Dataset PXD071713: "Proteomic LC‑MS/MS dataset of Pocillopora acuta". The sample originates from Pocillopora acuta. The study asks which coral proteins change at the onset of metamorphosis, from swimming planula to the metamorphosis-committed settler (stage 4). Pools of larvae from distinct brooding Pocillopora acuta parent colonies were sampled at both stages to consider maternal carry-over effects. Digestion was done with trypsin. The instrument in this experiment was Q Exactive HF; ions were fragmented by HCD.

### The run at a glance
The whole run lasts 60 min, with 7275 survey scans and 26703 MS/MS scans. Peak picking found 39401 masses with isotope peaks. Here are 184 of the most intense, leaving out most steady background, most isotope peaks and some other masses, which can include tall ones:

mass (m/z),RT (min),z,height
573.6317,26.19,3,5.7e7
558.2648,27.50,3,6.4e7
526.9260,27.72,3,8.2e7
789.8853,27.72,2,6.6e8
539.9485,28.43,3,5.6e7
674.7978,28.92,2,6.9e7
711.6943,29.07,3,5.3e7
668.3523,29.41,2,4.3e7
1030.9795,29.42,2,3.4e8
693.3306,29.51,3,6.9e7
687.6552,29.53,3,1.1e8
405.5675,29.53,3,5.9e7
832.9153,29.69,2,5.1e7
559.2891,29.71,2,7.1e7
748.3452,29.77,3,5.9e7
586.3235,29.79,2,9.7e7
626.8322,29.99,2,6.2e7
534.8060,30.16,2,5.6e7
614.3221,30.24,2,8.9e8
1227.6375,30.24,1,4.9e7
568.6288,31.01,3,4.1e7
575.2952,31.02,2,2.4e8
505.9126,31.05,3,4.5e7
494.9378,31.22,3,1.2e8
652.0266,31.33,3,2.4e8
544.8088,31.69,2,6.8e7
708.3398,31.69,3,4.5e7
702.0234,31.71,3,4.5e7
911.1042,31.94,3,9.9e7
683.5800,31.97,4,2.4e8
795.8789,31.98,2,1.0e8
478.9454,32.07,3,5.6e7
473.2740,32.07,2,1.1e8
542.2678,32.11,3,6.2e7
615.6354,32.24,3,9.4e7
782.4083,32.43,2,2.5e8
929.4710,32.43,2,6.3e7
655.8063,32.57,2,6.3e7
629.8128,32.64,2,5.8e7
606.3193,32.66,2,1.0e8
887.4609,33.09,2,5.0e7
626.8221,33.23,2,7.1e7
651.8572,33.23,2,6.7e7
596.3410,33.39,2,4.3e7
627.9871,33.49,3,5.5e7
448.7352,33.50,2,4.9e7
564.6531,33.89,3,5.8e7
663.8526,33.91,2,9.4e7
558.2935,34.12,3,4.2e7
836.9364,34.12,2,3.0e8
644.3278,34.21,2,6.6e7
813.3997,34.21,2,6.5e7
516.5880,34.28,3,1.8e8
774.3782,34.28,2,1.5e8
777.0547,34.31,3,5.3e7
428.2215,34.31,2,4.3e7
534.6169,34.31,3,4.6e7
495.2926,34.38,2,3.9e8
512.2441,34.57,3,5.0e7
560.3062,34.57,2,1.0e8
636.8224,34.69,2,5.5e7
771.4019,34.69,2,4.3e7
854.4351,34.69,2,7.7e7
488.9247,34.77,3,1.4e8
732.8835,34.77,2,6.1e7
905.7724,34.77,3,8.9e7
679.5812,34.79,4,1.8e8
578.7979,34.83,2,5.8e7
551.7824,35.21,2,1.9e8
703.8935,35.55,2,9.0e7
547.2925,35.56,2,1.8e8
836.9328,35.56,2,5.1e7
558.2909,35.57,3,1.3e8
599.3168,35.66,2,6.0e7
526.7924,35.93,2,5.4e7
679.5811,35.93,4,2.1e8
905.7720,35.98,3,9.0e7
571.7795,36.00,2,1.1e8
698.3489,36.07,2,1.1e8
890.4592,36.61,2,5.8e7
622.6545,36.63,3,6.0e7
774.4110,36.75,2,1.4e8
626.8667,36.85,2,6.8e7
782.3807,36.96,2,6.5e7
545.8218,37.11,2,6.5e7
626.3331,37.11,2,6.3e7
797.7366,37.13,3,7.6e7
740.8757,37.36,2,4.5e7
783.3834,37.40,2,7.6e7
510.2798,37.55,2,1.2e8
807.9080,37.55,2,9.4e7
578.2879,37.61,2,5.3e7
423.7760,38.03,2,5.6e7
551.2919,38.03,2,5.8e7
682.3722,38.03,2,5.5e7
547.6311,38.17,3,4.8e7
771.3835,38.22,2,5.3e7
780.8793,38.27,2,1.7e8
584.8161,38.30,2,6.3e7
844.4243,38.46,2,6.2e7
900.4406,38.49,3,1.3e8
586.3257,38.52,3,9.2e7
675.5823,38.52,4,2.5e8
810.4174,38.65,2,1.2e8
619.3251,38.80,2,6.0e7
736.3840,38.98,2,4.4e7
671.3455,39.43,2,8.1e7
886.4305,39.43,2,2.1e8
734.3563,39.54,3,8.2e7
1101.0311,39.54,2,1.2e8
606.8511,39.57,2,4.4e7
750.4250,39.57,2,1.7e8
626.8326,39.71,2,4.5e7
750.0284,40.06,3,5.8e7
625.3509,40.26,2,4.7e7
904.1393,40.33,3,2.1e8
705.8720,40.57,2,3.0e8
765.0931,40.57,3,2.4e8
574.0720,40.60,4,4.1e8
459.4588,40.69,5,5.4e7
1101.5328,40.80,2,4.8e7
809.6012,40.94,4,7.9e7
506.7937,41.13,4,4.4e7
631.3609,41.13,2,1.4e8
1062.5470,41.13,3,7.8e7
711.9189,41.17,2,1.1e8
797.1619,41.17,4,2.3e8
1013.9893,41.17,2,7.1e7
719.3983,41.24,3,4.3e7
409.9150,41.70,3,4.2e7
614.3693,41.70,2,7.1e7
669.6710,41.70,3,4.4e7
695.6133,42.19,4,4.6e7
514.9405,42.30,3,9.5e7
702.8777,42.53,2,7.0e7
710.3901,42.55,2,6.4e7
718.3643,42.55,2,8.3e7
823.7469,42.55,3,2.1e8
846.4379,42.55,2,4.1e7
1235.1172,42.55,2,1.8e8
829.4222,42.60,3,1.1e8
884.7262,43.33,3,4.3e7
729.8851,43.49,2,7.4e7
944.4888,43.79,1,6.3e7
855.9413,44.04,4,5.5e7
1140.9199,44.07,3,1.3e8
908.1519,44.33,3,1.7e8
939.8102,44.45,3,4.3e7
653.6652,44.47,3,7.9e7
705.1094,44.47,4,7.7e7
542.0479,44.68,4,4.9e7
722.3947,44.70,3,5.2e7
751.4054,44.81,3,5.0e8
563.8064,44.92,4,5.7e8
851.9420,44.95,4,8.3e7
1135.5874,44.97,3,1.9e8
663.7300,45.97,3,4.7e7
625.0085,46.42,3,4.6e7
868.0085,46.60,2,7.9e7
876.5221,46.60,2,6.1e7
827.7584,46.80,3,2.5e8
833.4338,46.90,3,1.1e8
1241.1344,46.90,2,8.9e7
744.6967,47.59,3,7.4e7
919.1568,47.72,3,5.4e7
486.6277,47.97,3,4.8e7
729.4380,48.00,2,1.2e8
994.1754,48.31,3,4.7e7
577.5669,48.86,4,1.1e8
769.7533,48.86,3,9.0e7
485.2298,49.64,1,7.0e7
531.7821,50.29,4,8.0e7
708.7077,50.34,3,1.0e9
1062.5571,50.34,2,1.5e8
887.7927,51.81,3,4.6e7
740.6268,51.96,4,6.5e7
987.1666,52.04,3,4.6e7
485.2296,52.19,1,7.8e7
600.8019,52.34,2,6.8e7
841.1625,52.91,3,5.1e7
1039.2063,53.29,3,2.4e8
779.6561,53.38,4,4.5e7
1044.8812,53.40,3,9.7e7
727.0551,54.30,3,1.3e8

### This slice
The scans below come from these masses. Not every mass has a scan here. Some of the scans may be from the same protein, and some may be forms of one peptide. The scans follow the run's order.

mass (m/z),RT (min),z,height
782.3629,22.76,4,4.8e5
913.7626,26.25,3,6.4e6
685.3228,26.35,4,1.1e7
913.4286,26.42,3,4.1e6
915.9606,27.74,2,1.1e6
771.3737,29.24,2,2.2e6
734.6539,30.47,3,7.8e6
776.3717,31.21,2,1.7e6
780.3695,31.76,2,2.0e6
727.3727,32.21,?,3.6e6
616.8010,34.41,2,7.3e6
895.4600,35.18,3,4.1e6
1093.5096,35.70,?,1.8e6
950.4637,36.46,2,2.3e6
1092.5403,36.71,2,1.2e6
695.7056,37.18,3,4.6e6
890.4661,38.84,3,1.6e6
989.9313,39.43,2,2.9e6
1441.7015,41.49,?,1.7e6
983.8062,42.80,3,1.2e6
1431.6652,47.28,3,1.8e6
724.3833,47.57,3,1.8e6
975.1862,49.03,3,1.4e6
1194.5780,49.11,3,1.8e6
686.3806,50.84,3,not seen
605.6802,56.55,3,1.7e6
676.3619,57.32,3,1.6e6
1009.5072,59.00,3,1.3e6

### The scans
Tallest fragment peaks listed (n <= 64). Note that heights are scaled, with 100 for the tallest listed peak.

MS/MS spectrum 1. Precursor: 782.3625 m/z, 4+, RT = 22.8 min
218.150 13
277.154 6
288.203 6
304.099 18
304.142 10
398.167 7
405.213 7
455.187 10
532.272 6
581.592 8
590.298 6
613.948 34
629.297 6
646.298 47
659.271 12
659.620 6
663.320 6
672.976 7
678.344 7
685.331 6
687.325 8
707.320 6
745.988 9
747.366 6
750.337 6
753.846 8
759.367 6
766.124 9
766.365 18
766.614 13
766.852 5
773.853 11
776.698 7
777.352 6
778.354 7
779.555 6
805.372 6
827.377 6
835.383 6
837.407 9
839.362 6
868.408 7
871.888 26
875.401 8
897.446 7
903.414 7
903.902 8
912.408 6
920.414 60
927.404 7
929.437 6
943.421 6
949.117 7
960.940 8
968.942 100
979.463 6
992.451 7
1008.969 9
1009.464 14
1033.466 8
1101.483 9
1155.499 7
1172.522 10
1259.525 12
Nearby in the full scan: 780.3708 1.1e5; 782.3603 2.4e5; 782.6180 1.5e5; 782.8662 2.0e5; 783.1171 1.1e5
Proposed peptide: unknown

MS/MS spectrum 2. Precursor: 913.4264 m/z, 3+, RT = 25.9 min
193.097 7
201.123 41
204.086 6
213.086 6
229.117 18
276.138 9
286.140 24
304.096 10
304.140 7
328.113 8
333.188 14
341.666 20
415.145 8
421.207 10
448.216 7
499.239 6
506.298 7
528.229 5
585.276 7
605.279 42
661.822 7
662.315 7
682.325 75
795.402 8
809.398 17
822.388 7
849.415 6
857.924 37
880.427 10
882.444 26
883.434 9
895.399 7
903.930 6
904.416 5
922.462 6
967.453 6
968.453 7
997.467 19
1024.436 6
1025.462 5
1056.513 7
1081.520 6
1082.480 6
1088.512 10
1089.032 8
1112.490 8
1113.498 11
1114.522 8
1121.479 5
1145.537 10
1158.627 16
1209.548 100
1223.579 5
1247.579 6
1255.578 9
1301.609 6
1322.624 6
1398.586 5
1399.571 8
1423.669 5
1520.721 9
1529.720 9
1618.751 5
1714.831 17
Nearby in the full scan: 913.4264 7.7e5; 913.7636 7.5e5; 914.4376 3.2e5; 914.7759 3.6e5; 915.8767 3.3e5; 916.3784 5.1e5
Proposed peptide: DIGYNGEM[Oxidation]KPPPTLPDDSLPHDASR
Confidence: secure
Source protein: Aminotransferase class V domain-containing protein (PMEA_00034524, A0AAU9Y284, Pocillopora meandrina)
Assignments:
1209.55	y11
682.33	y6
605.28	y11++
201.12	a2
857.92	y16++
882.44	y8
286.14	b3
341.67	y6++
997.47	y9
229.12	b2
1714.83	y16
809.40	y15++
333.19	y3
1113.50	y10 isotope
1088.51	y20++
1145.54	y21++
1255.58	y23++
276.14	int M[Oxidation]K
1520.72	y14
1529.72	b14
1112.49	y10
795.40	y7
328.11	int PDD
415.15	int PDDS
661.82	y12++
585.28	y5
448.22	y4
1056.51	y20-CH4SO++
506.30	int PPPTL
1024.44	b9
1322.62	y12
849.42	y16-NH3++
213.09	int PD
499.24	y9++
528.23	int PDDSL
1223.58	y23-CH4SO++
1121.48	b10
1423.67	y13

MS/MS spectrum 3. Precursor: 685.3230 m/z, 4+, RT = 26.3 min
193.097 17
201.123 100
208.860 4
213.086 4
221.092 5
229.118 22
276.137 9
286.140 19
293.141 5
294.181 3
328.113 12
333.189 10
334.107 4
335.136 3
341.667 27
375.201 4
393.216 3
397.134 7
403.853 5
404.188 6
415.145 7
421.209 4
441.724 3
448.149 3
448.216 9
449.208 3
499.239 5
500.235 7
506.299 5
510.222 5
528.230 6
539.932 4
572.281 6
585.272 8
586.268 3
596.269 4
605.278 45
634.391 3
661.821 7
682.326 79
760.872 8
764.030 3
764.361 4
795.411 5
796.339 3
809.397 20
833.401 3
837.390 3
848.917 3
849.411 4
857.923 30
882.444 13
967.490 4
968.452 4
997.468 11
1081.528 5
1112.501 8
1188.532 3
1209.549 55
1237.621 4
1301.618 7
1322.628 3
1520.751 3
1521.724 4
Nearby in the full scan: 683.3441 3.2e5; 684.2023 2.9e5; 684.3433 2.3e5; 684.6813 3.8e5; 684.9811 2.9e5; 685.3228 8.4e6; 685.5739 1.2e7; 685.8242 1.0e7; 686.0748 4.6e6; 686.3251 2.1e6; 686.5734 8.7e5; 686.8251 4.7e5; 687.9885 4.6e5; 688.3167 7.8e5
Same neutral mass as scan 2, in a different charge state and at about the same time. The peaks in common include that scan's y9++, y10, y11, y11++, y12, y12++, y15++ and y16++.
Proposed peptide: DIGYNGEM[Oxidation]KPPPTLPDDSLPHDASR
Confidence: secure
Source protein: Aminotransferase class V domain-containing protein (PMEA_00034524, A0AAU9Y284, Pocillopora meandrina)
Assignments:
201.12	a2
682.33	y6
1209.55	y11
605.28	y11++
857.92	y16++
341.67	y6++
229.12	b2
809.40	y15++
286.14	b3
193.10	int GY-CO
882.44	y8
328.11	int PDD
997.47	y9
333.19	y3
448.22	y4
276.14	int M[Oxidation]K
760.87	y14++
1112.50	y10
585.27	y5
661.82	y12++
415.15	int PDDS
528.23	int PDDSL
572.28	y16+++
404.19	y11+++ isotope
499.24	y9++
506.30	int PPPTL
403.85	y11+++
293.14	y5++
795.41	y7
221.09	int GY
421.21	a4
539.93	y15+++
764.36	b21+++
849.41	y16-NH3++
213.09	int PD
334.11	int GEM[Oxidation]
596.27	y11-H2O++
449.21	b4
848.92	y16-H2O++
335.14	int GYN
1322.63	y12
837.39	y23+++
441.72	y8++
448.15	int NGEM[Oxidation]
393.22	int PPPT
764.03	y21+++

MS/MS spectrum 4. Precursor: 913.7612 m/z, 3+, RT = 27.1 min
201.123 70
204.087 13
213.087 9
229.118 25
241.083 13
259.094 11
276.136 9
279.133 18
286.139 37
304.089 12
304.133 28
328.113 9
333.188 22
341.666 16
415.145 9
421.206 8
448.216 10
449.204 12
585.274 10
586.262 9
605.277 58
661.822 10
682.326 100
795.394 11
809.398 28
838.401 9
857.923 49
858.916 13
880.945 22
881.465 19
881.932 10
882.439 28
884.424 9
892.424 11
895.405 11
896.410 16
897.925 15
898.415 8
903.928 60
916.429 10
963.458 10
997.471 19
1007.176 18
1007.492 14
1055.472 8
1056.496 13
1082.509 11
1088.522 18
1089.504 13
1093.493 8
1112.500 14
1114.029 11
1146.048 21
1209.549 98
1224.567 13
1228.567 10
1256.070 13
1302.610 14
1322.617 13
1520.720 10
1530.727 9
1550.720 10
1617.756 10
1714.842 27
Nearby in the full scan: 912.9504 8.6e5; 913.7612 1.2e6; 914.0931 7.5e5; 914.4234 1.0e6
Against scan 3, the neutral mass is about 1.00 Da heavier. Shared peaks include that scan's y9, y10, y11, y11++, y12, y12++, y15++ and y16++.
Proposed peptide: DIGYN[Deamidated]GEM[Oxidation]KPPPTLPDDSLPHDASR
Confidence: probable
Source protein: Aminotransferase class V domain-containing protein (PMEA_00034524, A0AAU9Y284, Pocillopora meandrina)
Assignments:
682.33	y6
1209.55	y11
201.12	a2
605.28	y11++
857.92	y16++
286.14	b3
882.44	y8
809.40	y15++
1714.84	y16
229.12	b2
333.19	y3
1146.05	y21++
997.47	y9
1088.52	y20++
341.67	y6++
1112.50	y10
1256.07	y23++
1322.62	y12
449.20	b4
1114.03	y21-CH4SO++
892.42	parent-CH4SO+++
661.82	y12++
448.22	y4
1520.72	y14
585.27	y5
276.14	int M[Oxidation]K
328.11	int PDD
213.09	int PD
1530.73	b14
415.15	int PDDS
421.21	a4

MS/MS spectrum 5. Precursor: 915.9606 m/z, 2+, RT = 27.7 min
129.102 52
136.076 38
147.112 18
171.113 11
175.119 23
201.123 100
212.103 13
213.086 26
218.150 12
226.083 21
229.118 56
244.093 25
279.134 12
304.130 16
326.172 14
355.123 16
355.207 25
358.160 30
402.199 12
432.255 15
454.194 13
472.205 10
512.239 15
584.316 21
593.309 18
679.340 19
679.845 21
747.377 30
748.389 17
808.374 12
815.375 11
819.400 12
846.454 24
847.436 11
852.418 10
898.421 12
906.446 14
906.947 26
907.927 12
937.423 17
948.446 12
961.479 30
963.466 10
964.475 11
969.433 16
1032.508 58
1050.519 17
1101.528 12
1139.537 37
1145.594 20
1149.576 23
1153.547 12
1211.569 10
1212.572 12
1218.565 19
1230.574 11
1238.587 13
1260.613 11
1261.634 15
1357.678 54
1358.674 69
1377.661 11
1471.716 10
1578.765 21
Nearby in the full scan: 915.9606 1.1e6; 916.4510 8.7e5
Proposed peptide: VAGIDHVGLGSDYDGVTR
Confidence: probable
Source protein: Dipeptidase (pdam_00016720, A0A3M6TMF1, Pocillopora damicornis)
Assignments:
136.08	Imm-Y
1139.54	y11
906.95	parent-H2O++
175.12	y1
679.85	y13-H2O++ isotope
679.34	y13-H2O++
593.31	b6
969.43	y9
432.26	y4
1238.59	y12
171.11	b2

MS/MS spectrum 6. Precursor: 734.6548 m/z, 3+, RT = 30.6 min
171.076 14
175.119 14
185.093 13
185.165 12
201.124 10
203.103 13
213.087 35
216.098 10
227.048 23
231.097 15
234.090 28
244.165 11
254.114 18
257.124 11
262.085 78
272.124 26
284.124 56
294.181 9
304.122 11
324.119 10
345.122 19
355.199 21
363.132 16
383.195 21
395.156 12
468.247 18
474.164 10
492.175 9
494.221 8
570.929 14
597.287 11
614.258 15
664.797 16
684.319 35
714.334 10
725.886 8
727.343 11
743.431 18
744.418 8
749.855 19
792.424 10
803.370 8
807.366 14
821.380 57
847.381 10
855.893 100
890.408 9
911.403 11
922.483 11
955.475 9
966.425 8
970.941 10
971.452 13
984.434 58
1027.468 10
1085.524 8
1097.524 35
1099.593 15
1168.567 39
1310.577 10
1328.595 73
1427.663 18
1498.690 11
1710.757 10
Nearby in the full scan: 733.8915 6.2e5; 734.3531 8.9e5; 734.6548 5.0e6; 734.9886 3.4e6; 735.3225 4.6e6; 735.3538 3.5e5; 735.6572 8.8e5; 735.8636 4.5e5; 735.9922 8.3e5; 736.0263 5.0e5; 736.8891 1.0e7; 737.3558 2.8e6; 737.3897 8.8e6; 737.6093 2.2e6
Proposed peptide: TC[Carbamidomethyl]TEPDAVC[Carbamidomethyl]ALYHSESSFK
Confidence: secure
Source protein: UPAR/Ly6 domain-containing protein (pdam_00017546, A0A3M6UBA9, Pocillopora damicornis)
Assignments:
855.89	y15++
262.09	b2
1328.60	y11
984.43	y8
821.38	y7
284.12	int PDA
1168.57	y10
1097.52	y9
213.09	int PD
684.32	y6
234.09	a2
345.12	b3-H2O
749.86	y13++
468.25	y4
1427.66	y12
363.13	b3
664.80	y11++
231.10	int TE
614.26	int PDAVC[Carbamidomethyl]A
807.37	y14++
203.10	int TE-CO
185.09	int PD-CO
911.40	y16-H2O++
597.29	y5
1498.69	y13
714.33	y12++
474.16	b4-H2O
1310.58	y11-H2O
847.38	y15-NH3++
970.94	y17++
294.18	y2
492.18	b4
803.37	y7-H2O
966.43	y8-H2O

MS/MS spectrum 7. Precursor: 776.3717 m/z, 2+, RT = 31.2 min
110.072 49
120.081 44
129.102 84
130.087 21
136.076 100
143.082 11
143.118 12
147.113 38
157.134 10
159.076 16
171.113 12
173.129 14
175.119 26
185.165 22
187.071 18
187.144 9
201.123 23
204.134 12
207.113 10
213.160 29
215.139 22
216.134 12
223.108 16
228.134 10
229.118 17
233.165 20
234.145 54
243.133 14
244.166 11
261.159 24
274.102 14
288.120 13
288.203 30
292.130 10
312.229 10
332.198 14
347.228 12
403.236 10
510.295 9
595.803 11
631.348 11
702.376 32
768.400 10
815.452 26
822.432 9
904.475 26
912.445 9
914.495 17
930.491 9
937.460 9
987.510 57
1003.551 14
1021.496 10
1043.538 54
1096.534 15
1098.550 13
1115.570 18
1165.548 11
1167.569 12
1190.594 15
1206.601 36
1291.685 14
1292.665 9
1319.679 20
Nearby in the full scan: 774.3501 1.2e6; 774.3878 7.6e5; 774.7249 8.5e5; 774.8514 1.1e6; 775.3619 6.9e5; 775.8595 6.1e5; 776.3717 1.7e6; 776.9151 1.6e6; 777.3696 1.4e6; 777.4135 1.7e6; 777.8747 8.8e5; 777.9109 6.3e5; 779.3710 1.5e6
Proposed peptide: GESYQGDIALDDLR
Confidence: secure
Source protein: MAM domain-containing protein (pdam_00005078, A0A3M6T6D4, Pocillopora damicornis)
Assignments:
136.08	Imm-Y
987.51	y9
702.38	y6
288.20	y2
175.12	y1
187.07	b2
1115.57	y10
159.08	a2
274.10	b3
1098.55	y10-NH3
930.49	y8

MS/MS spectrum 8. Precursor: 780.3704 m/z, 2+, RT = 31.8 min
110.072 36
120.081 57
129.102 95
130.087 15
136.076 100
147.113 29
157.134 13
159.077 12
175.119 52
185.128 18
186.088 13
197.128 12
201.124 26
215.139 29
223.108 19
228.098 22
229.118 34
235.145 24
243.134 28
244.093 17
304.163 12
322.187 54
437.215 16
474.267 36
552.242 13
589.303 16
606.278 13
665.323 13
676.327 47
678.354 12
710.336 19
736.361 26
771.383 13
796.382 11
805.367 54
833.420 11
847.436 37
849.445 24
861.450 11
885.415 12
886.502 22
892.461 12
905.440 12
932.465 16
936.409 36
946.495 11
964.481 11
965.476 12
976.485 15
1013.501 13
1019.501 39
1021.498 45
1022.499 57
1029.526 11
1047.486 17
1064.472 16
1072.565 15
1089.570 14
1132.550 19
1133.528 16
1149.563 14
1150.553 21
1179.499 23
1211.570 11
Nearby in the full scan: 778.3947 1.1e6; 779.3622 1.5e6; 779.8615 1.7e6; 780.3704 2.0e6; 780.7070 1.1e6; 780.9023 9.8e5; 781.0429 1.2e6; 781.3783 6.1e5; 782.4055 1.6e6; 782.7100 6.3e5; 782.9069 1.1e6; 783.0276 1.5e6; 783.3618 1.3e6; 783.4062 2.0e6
Proposed peptide: GTSYQGDIAIDDFR via the M+2 peak
Confidence: secure
Source protein: MAM domain-containing protein (pdam_00005078, A0A3M6T6D4, Pocillopora damicornis)
Assignments:
136.08	Imm-Y
120.08	Imm-F
1022.50	y9 isotope
322.19	y2
175.12	y1
1021.50	y9
736.36	y6
849.45	y7
228.10	b3-H2O
437.22	y3
1149.56	y10
552.24	y4
665.32	y5
159.08	b2
965.48	y8 isotope
964.48	y8

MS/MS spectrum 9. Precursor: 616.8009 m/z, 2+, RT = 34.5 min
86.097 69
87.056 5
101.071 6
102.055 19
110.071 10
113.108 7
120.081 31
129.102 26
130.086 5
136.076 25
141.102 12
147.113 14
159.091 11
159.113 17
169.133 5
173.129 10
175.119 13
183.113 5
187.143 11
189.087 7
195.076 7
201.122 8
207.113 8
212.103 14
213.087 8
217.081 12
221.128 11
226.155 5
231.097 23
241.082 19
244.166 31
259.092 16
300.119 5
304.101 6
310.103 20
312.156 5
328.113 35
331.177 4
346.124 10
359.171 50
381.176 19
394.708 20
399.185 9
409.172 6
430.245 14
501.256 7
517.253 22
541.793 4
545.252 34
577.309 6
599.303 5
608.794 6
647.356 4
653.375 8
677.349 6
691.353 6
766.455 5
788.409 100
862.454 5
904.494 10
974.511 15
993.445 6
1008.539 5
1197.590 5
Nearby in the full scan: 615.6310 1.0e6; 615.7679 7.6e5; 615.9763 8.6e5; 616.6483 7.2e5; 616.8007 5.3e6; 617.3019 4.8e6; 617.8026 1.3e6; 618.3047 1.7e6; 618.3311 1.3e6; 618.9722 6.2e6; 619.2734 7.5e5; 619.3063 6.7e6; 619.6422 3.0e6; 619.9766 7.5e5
Proposed peptide: EESVPNFWPK
Confidence: secure
Source protein: Aminotransferase class V domain-containing protein (PMEA_00034524, A0AAU9Y284, Pocillopora meandrina)
Assignments:
788.41	y6
359.17	int PNF
328.11	b3-H2O
545.25	int PNFW
120.08	Imm-F
244.17	y2
129.10	y1-H2O
231.10	a2
394.71	y6++
102.06	a1
241.08	b2-H2O
259.09	b2
974.51	y8
212.10	int PN
147.11	y1
430.25	y3
217.08	int ES
159.09	Imm-W
346.12	b3
189.09	int ES-CO
577.31	y4
691.35	y5
130.09	y1-NH3
87.06	Imm-N
226.16	y2-H2O

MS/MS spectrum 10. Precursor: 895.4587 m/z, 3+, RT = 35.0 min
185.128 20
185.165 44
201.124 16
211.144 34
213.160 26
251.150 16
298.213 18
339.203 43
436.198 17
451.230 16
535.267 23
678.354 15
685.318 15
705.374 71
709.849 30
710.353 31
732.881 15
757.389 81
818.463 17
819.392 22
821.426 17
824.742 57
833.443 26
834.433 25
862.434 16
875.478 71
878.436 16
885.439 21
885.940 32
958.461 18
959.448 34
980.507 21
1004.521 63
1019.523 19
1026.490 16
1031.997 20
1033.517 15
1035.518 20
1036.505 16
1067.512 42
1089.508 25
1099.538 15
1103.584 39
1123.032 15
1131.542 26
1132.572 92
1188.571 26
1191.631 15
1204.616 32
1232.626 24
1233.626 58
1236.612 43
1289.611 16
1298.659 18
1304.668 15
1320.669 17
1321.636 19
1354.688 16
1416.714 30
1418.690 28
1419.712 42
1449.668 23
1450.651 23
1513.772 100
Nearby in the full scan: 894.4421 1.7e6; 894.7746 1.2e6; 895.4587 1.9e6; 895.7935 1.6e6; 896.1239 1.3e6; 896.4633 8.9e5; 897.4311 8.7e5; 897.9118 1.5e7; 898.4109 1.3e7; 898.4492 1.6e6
Proposed peptide: VLPLQAM[Oxidation]C[Carbamidomethyl]NKPPSEVEGLGLVTC[Carbamidomethyl]R
Confidence: secure
Source protein: UPAR/Ly6 domain-containing protein (pdam_00017546, A0A3M6UBA9, Pocillopora damicornis)
Assignments:
1513.77	y14
757.39	y14++
875.48	y8
705.37	y6
1004.52	y9
824.74	y22+++
185.17	a2
1236.61	y22++
339.20	int PLQ
1067.51	y19++
1103.58	y10
211.14	int LP
1204.62	y22-CH4SO++
1416.71	y13
213.16	b2
1131.54	y20++
1232.63	y11
535.27	y4
1035.52	y19-CH4SO++
1032.00	y18++
958.46	y17++
821.43	y15++
436.20	y3
818.46	y7
201.12	int VT
862.43	y23+++
1026.49	b9-NH3
1099.54	y20-CH4SO++
1123.03	y20-NH3++

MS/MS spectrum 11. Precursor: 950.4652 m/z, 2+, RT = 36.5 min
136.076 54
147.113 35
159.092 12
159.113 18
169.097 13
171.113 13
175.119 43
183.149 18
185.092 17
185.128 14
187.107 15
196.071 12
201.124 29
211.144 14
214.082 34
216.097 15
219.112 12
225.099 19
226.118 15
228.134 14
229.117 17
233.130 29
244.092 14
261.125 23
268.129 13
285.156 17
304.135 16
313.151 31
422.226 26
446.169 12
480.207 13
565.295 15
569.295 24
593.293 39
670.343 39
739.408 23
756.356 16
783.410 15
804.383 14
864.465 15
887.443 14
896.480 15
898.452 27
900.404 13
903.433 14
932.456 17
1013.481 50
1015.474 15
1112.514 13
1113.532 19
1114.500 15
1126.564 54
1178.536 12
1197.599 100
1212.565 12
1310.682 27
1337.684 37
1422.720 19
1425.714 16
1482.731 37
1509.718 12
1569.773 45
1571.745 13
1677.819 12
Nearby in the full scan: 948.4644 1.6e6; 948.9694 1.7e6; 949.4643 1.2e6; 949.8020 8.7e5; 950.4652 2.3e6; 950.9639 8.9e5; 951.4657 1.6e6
Proposed peptide: GSSVSGDIAIDDITFSTSK
Confidence: secure
Source protein: MAM domain-containing protein (pdam_00005078, A0A3M6T6D4, Pocillopora damicornis)
Assignments:
1197.60	y11
1126.56	y10
1013.48	y9
1569.77	y15
670.34	y6
1482.73	y14
147.11	y1
214.08	b3-H2O
313.15	b4-H2O
201.12	int DI-CO
898.45	y8
1310.68	y12
422.23	y4
569.30	y5
159.11	int SV-CO
229.12	int DI
1425.71	y13
756.36	b9-H2O
187.11	int SV
887.44	b10
185.13	int IA
169.10	int SV-H2O
1212.57	b13-H2O

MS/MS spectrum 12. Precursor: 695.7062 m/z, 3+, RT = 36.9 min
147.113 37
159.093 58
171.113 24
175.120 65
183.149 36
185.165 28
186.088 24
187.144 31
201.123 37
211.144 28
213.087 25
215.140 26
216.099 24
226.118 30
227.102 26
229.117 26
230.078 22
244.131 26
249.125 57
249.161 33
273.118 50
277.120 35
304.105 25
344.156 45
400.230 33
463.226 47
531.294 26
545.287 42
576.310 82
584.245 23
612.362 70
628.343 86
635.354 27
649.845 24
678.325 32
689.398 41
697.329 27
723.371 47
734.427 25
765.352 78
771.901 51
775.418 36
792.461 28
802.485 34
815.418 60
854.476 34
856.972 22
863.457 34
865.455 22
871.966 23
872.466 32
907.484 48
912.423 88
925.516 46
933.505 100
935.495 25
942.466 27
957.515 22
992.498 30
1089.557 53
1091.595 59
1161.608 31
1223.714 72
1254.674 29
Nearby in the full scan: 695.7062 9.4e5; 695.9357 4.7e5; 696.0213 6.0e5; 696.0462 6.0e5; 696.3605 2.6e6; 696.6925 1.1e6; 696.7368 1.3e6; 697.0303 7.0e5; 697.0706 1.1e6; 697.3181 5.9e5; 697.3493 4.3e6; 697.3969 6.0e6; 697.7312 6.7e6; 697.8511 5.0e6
Proposed peptide: FEDNLDKPPVQLLISSNR
Confidence: probable
Source protein: HYR domain-containing protein (pdam_00019810, A0A3M6TRM7, Pocillopora damicornis)
Assignments:
576.31	y5
1223.71	y11
612.36	y11++
175.12	y1
249.13	a2
463.23	y4
689.40	y6
277.12	b2
802.49	y7

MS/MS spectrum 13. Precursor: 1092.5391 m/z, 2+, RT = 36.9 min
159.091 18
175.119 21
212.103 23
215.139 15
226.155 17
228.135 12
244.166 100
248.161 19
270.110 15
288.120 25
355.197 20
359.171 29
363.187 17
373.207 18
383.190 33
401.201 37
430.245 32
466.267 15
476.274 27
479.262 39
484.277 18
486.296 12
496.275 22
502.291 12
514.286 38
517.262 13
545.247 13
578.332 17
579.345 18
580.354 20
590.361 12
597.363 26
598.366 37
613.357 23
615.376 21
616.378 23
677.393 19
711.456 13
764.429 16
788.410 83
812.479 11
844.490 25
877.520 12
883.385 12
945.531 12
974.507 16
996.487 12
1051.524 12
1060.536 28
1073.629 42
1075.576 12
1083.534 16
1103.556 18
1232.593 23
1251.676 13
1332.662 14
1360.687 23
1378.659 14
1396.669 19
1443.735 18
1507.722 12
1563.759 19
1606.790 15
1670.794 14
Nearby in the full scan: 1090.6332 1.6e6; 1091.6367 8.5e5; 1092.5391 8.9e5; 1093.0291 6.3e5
Relative to scan 9, the neutral mass is about 951.48 Da heavier. The peaks in common include scan 9's y2, y3, y6 and y8.
Proposed peptide: ETGILYM[Oxidation]KEESVPNFWPK
Confidence: secure
Source protein: Aminotransferase class V domain-containing protein (PMEA_00034524, A0AAU9Y284, Pocillopora meandrina)
Assignments:
244.17	y2
788.41	y6
514.29	b5
401.20	b4
383.19	b4-H2O
430.25	y3
359.17	int PNF
1060.54	parent-CH4SO++
288.12	b3
1232.59	y10
1360.69	y11
496.28	b5-H2O
1396.67	b12
1443.74	y12-CH4SO
1103.56	y9
159.09	Imm-W
373.21	a4
226.16	y2-H2O
1083.53	parent-H2O++
974.51	y8
1606.79	y13-CH4SO
270.11	b3-H2O
1332.66	b12-CH4SO
1378.66	b12-H2O
1670.79	y13
545.25	int PNFW
486.30	a5
1507.72	y12

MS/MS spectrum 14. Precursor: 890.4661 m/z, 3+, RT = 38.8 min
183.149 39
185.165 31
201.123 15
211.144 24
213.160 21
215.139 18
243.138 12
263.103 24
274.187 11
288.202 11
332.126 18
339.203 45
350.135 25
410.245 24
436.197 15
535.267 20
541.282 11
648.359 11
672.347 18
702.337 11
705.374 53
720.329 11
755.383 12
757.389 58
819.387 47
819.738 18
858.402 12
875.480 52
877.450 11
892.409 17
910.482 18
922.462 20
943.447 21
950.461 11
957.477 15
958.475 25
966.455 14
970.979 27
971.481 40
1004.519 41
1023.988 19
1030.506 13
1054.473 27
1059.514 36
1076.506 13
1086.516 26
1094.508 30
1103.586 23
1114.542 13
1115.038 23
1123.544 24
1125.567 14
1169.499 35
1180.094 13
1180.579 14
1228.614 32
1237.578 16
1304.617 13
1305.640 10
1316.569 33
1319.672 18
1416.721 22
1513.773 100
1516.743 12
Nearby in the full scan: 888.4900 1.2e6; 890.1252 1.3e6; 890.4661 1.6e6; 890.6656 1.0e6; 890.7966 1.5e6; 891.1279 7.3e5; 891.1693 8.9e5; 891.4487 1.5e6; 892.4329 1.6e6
Proposed peptide: VLPLQAMC[Carbamidomethyl]NKPPSEVEGLGLVTC[Carbamidomethyl]R via the M+1 peak
Confidence: secure
Source protein: UPAR/Ly6 domain-containing protein (pdam_00017546, A0A3M6UBA9, Pocillopora damicornis)
Assignments:
1513.77	y14
757.39	y14++
705.37	y6
875.48	y8
339.20	int PLQ
1004.52	y9
183.15	int LP-CO
1059.51	y19++
1228.61	y22++
185.17	a2
958.48	y17++
211.14	int LP
1123.54	y20++
410.25	int PLQA
1103.59	y10
1115.04	y20-NH3++
1416.72	y13
213.16	b2
535.27	y4
1023.99	y18++
1319.67	y12
201.12	int VT
436.20	y3
1114.54	y20-H2O++
1180.09	y21++
541.28	int PLQAM
648.36	y5

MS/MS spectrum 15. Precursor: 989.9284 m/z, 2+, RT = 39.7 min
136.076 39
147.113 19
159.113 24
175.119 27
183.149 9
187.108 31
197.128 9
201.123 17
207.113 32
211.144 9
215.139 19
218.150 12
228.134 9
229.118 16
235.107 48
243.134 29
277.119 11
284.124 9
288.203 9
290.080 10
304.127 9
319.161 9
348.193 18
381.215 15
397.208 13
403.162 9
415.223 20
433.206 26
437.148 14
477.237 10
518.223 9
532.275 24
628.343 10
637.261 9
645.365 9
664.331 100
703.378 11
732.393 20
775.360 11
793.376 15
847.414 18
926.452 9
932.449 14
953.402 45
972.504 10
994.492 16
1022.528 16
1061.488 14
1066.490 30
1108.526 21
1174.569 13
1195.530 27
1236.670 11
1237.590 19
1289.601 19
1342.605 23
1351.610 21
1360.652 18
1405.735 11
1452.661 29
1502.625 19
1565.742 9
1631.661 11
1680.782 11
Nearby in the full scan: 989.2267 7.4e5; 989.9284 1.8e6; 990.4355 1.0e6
Proposed peptide: SFIEC[Carbamidomethyl]FEIC[Carbamidomethyl]EPGEYAK
Confidence: secure
Source protein: HYR domain-containing protein (pdam_00019810, A0A3M6TRM7, Pocillopora damicornis)
Assignments:
664.33	y6
235.11	b2
953.40	y8
136.08	Imm-Y
207.11	a2
1066.49	y9
243.13	int IE
1195.53	y10
1342.61	y11
1502.63	y12
147.11	y1
215.14	int IE-CO
348.19	b3
201.12	y2-NH3
381.22	y3
793.38	y7
437.15	int EC[Carbamidomethyl]F
218.15	y2
1631.66	y13
775.36	y7-H2O
277.12	int FE
477.24	b4
290.08	int EC[Carbamidomethyl]
637.26	b5
284.12	int EPG
403.16	int IEC[Carbamidomethyl]
518.22	int PGEYA

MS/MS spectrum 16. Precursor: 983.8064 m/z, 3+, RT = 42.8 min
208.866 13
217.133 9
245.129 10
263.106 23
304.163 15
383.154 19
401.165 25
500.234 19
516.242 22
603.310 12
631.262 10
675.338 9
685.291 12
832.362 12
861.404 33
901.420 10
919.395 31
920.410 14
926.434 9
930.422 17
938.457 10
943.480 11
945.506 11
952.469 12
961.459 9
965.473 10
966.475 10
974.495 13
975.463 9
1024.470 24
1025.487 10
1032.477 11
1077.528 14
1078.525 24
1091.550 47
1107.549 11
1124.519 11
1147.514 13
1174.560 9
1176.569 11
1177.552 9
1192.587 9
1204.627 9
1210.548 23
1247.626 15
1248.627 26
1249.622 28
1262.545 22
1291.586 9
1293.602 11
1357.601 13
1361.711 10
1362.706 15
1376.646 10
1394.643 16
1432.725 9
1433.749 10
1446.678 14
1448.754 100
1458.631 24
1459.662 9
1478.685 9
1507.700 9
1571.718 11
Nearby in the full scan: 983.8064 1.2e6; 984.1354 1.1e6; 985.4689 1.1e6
Proposed peptide: VGFEGIVGGDDKTDIALDDISFSAGC[Carbamidomethyl]YK
Confidence: probable
Source protein: MAM domain-containing protein (pdam_00005078, A0A3M6T6D4, Pocillopora damicornis)
Assignments:
919.40	y8
1262.55	y11
304.16	b3
1446.68	y13
1357.60	y12-H2O
1147.51	y10
832.36	y7
603.31	b6
685.29	y6
952.47	y17++
1032.48	y9
1124.52	y21++
1176.57	b23++
1174.56	b12

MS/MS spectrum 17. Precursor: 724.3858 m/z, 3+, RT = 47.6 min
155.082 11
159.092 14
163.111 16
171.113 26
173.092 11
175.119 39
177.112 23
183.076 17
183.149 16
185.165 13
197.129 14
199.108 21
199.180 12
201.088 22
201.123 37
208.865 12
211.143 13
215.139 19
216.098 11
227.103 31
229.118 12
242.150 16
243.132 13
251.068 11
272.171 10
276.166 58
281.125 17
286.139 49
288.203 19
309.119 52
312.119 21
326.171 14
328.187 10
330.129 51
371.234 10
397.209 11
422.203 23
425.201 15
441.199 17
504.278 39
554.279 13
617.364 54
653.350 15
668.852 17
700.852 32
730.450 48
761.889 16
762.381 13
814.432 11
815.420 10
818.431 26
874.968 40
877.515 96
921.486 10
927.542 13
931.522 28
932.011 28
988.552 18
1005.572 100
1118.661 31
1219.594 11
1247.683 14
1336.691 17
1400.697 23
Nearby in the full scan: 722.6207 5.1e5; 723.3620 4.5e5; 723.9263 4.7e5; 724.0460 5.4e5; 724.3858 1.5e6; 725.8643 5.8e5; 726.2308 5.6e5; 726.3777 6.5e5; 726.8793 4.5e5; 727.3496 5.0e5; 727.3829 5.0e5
Proposed peptide: none found

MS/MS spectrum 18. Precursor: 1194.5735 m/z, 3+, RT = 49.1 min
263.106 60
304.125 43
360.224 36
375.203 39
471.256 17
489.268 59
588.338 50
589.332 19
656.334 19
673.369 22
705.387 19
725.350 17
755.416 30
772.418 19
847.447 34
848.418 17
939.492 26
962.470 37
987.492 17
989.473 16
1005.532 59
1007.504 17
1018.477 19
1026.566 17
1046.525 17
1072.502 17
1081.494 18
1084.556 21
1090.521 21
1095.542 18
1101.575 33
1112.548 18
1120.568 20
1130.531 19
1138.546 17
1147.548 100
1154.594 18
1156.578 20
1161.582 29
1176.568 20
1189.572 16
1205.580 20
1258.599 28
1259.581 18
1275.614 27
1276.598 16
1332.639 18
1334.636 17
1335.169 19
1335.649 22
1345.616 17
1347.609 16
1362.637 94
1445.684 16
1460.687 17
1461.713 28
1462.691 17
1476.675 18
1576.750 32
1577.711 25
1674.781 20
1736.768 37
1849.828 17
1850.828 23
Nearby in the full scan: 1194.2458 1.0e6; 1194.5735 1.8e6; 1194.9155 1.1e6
Proposed peptide: LNFLNAVQNSPLAN[Deamidated]YALC[Carbamidomethyl]DVSQGQDC[Carbamidomethyl]VVENVK via the M+1 peak
Confidence: uncertain
Next best: LNFLNAVQNSPLANYALC[Carbamidomethyl]DVSQGQDC[Carbamidomethyl]VVENVK via the M+2 peak [outside chance]; LNFLNAVQN[Deamidated]SPLANYALC[Carbamidomethyl]DVSQGQDC[Carbamidomethyl]VVENVK via the M+1 peak [outside chance]
Source protein: HYR domain-containing protein (pdam_00019810, A0A3M6TRM7, Pocillopora damicornis)
Assignments under the best match:
1147.55	y10
1362.64	y12
489.27	y4
588.34	y5
375.20	b3
962.47	y8
1736.77	y15
360.22	y3
847.45	y7
1101.58	b10
1576.75	y14
755.42	b7-NH3
1258.60	y11-NH3
1461.71	y13
1275.61	y11
1850.83	y16 isotope
673.37	b6
1090.52	y9
1084.56	b10-NH3
656.33	b6-NH3
1130.53	y10-NH3
1345.62	y12-NH3
471.26	b4-NH3
1849.83	y16
1072.50	y9-H2O
1445.68	y26-H2O++

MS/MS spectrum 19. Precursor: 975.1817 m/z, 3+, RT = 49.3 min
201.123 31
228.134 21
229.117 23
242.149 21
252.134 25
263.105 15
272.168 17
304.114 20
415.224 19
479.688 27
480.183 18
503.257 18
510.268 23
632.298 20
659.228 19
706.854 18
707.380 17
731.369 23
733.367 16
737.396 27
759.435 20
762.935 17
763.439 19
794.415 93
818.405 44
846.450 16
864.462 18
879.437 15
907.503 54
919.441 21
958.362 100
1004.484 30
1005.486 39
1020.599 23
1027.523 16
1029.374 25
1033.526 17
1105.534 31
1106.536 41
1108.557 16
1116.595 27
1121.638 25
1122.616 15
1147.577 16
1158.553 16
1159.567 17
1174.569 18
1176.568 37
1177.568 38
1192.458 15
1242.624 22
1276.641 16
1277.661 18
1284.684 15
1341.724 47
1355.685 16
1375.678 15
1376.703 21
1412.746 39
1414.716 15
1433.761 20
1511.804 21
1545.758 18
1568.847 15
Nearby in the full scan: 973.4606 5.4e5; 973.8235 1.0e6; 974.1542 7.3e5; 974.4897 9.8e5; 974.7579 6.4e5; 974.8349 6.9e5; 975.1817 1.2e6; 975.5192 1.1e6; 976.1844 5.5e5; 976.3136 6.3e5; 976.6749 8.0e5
Proposed peptide: HSLATPLGSYSQLGVAGYTLLGGTGFLSR
Confidence: secure
Source protein: FAD-binding PCMH-type domain-containing protein (pdam_00022287, A0A3M6UDC6, Pocillopora damicornis)
Assignments:
794.42	y8
907.50	y9
1341.72	y13
1412.75	y14
737.40	y7
1121.64	y11
510.27	b5
1020.60	y10
1242.62	b12
228.13	int GVA
1511.80	b15
864.46	b9
706.85	b14++
1355.69	b13
846.45	b9-H2O
1027.52	b10
1568.85	y16
1284.68	y12

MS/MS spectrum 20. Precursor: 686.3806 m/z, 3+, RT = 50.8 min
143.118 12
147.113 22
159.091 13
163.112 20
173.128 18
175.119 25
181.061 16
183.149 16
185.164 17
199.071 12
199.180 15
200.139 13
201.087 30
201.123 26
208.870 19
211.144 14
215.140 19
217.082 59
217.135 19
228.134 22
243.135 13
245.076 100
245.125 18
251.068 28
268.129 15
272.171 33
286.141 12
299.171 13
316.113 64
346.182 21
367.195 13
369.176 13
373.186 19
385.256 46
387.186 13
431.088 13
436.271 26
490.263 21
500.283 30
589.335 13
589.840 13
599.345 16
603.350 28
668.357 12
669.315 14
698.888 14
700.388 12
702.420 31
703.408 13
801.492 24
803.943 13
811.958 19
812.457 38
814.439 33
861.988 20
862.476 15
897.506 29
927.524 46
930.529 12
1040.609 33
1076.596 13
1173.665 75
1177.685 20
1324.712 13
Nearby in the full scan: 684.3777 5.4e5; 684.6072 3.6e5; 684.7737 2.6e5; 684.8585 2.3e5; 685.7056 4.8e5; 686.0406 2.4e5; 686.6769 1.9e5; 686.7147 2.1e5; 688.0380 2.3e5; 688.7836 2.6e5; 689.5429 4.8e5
Proposed peptide: AEVSLPSTVPFQVVIESVR
Confidence: secure
Source protein: MAM domain-containing protein (pdam_00005078, A0A3M6T6D4, Pocillopora damicornis)
Assignments:
1173.67	y10
702.42	y6
201.09	b2
603.35	y5
175.12	y1
801.49	y7
490.26	y4
387.19	b4
369.18	b4-H2O
1076.60	y9

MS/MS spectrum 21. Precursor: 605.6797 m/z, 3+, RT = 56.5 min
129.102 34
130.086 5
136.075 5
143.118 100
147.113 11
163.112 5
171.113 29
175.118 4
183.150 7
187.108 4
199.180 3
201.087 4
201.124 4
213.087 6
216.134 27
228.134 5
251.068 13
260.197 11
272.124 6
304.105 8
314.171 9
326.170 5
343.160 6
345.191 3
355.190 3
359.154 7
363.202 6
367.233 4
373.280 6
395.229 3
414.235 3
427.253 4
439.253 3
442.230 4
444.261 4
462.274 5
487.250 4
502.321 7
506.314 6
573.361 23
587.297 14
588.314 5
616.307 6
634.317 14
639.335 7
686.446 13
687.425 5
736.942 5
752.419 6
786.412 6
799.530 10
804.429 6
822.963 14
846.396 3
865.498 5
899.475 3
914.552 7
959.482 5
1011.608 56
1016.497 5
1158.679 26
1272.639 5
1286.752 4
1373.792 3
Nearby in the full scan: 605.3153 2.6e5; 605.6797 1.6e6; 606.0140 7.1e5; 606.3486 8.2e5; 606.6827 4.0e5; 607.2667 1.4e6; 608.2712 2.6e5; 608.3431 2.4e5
Proposed peptide: GLGDVSKFPDLIAELLK
Confidence: secure
Source protein: Dipeptidase (pdam_00016720, A0A3M6TMF1, Pocillopora damicornis)
Assignments:
143.12	a2
1011.61	y9
129.10	y1-H2O
171.11	b2
216.13	int SK
1158.68	y10
573.36	y5
822.96	y15++
686.45	y6
260.20	y2
147.11	y1
799.53	y7
314.17	int IAE
502.32	y4
639.34	int PDLIAE
914.55	y8
359.15	int GDVS
786.41	b8-H2O
363.20	int SKF
272.12	int GDV
373.28	y3
506.31	y9++
213.09	int PD
343.16	b4
804.43	b8
228.13	b3
736.94	y13++
462.27	int VSKF
326.17	int PDL
1016.50	b10
130.09	y1-NH3
187.11	int VS
427.25	int LIAE
442.23	b5
201.09	int AE
439.25	int PDLI
1373.79	y12
345.19	int SKF-H2O
414.24	a5

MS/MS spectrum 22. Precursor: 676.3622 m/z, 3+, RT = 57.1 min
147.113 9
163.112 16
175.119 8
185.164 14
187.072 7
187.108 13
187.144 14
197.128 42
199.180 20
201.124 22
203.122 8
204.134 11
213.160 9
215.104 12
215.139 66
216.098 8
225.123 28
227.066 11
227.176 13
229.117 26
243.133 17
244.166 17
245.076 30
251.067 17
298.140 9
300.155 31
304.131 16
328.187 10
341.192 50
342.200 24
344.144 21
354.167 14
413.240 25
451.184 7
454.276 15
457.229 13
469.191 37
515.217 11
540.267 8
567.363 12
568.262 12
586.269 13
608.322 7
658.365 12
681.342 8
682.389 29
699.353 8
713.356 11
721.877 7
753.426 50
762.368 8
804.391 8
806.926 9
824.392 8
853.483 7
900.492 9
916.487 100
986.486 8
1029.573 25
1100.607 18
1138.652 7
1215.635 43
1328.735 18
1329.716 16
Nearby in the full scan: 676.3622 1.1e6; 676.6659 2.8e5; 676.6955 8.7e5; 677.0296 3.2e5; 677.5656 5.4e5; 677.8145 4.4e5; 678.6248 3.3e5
Proposed peptide: ELEDVIIDAIYADIIHGK
Confidence: secure
Source protein: PCI domain-containing protein (pdam_00003055, A0A3M6T9P9, Pocillopora damicornis)
Assignments:
916.49	y8
215.14	a2
753.43	y7
341.19	y3
1215.64	y11
469.19	b4-H2O
300.16	int IDA
245.08	int ED
682.39	y6
225.12	b2-H2O
229.12	int ID
413.24	int IIDA
1029.57	y9
342.20	int IID
201.12	int ID-CO
344.14	int EDV
199.18	int II-CO
1328.74	y12
1100.61	y10
243.13	b2
454.28	y4
185.16	int VI-CO
354.17	b3-H2O
187.11	y2-NH3
457.23	int LEDV
227.18	int II
586.27	b5
215.10	int DV
568.26	b5-H2O
567.36	y5
204.13	y2
227.07	int ED-H2O
328.19	int DVI
147.11	y1
213.16	int VI
699.35	b6
681.34	b6-H2O
608.32	y11++
187.07	int DA

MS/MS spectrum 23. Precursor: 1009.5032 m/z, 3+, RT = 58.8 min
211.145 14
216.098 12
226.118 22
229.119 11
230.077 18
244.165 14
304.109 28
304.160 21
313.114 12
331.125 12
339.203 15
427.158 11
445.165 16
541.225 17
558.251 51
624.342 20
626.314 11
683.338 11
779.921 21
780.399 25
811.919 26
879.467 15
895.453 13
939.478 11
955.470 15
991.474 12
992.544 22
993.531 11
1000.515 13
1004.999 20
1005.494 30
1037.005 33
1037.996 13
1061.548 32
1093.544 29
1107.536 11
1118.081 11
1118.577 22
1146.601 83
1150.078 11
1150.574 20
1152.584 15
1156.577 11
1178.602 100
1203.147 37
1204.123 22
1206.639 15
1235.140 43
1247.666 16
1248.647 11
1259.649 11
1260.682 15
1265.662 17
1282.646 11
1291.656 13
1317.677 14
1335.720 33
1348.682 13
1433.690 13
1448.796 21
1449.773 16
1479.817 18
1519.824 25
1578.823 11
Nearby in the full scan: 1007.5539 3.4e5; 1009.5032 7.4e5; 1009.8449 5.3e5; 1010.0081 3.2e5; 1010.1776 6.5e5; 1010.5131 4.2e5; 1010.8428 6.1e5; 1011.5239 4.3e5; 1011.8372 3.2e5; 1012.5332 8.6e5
Proposed peptide: NDTNLIGLLYTADLM[Oxidation]DLIGFDRIEER
Confidence: probable
Source protein: Aminotransferase class V domain-containing protein (PMEA_00034524, A0AAU9Y284, Pocillopora meandrina)
Assignments:
1178.60	y20++
1146.60	y20-CH4SO++
558.25	b5
1235.14	y21++
1203.15	y21-CH4SO++
1037.01	y17++
1061.55	y18-CH4SO++
1005.49	y17-CH4SO++ isotope
1093.54	y18++
811.92	y13++
1118.58	y19-CH4SO++ isotope
304.16	y2
1005.00	y17-CH4SO++
1150.57	y19++ isotope
624.34	y10++
230.08	b2
541.23	b5-NH3
445.17	b4
1247.67	y10
955.47	y16++
1291.66	y22++
1348.68	y23++
331.13	b3
313.11	b3-H2O
1150.08	y19++
1118.08	y19-CH4SO++
427.16	b4-H2O

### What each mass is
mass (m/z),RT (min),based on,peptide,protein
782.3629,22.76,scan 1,unassigned,-
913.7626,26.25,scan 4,DIGYN[Deamidated]GEM[Oxidation]KPPPTLPDDSLPHDASR,Aminotransferase class V domain-containing protein (A0AAU9Y284)
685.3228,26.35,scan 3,DIGYNGEM[Oxidation]KPPPTLPDDSLPHDASR,Aminotransferase class V domain-containing protein (A0AAU9Y284)
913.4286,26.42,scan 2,DIGYNGEM[Oxidation]KPPPTLPDDSLPHDASR,Aminotransferase class V domain-containing protein (A0AAU9Y284)
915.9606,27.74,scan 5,VAGIDHVGLGSDYDGVTR,Dipeptidase (A0A3M6TMF1)
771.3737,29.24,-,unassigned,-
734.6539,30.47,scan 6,TC[Carbamidomethyl]TEPDAVC[Carbamidomethyl]ALYHSESSFK,UPAR/Ly6 domain-containing protein (A0A3M6UBA9)
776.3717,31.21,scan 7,GESYQGDIALDDLR,MAM domain-containing protein (A0A3M6T6D4)
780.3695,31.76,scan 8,GTSYQGDIAIDDFR via the M+2 peak,MAM domain-containing protein (A0A3M6T6D4)
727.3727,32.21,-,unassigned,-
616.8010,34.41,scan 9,EESVPNFWPK,Aminotransferase class V domain-containing protein (A0AAU9Y284)
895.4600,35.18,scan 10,VLPLQAM[Oxidation]C[Carbamidomethyl]NKPPSEVEGLGLVTC[Carbamidomethyl]R,UPAR/Ly6 domain-containing protein (A0A3M6UBA9)
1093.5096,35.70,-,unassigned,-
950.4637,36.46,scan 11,GSSVSGDIAIDDITFSTSK,MAM domain-containing protein (A0A3M6T6D4)
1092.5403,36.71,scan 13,ETGILYM[Oxidation]KEESVPNFWPK,Aminotransferase class V domain-containing protein (A0AAU9Y284)
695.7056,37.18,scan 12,FEDNLDKPPVQLLISSNR,HYR domain-containing protein (A0A3M6TRM7)
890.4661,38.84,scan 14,VLPLQAMC[Carbamidomethyl]NKPPSEVEGLGLVTC[Carbamidomethyl]R via the M+1 peak,UPAR/Ly6 domain-containing protein (A0A3M6UBA9)
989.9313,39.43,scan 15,SFIEC[Carbamidomethyl]FEIC[Carbamidomethyl]EPGEYAK,HYR domain-containing protein (A0A3M6TRM7)
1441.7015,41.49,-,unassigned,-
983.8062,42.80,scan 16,VGFEGIVGGDDKTDIALDDISFSAGC[Carbamidomethyl]YK,MAM domain-containing protein (A0A3M6T6D4)
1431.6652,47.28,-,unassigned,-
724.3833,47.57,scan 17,unassigned,-
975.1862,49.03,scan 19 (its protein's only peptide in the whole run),HSLATPLGSYSQLGVAGYTLLGGTGFLSR,FAD-binding PCMH-type domain-containing protein (A0A3M6UDC6) (rests on one peptide)
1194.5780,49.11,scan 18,LNFLNAVQNSPLAN[Deamidated]YALC[Carbamidomethyl]DVSQGQDC[Carbamidomethyl]VVENVK via the M+1 peak (uncertain),HYR domain-containing protein (A0A3M6TRM7)
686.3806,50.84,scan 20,AEVSLPSTVPFQVVIESVR,MAM domain-containing protein (A0A3M6T6D4)
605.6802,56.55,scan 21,GLGDVSKFPDLIAELLK,Dipeptidase (A0A3M6TMF1)
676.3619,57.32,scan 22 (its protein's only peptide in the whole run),ELEDVIIDAIYADIIHGK,PCI domain-containing protein (A0A3M6T9P9) (rests on one peptide)
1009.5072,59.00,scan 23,NDTNLIGLLYTADLM[Oxidation]DLIGFDRIEER,Aminotransferase class V domain-containing protein (A0AAU9Y284)

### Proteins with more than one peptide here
- Scans 2, 3, 4, 9, 13 and 23: 4 peptides of Aminotransferase class V domain-containing protein (PMEA_00034524, A0AAU9Y284, Pocillopora meandrina). These scans cover residues 280-322 and 330-355 of its 477 residues.
- Scans 5 and 21: 2 peptides of Dipeptidase (pdam_00016720, A0A3M6TMF1, Pocillopora damicornis). These scans cover residues 322-339 and 343-359 of its 433 residues.
- Scans 6, 10 and 14: 2 peptides of UPAR/Ly6 domain-containing protein (pdam_00017546, A0A3M6UBA9, Pocillopora damicornis). These scans cover residues 54-72 and 86-109 of its 121 residues.
- Scans 7, 8, 11, 16 and 20: 5 peptides of MAM domain-containing protein (pdam_00005078, A0A3M6T6D4, Pocillopora damicornis). These scans cover residues 641-654, 3914-3932, 4707-4720, 5421-5439 and 7865-7892 of its 9298 residues.
- Scans 12, 15 and 18: 3 peptides of HYR domain-containing protein (pdam_00019810, A0A3M6TRM7, Pocillopora damicornis). These scans cover residues 557-574, 723-754 and 902-917 of its 957 residues.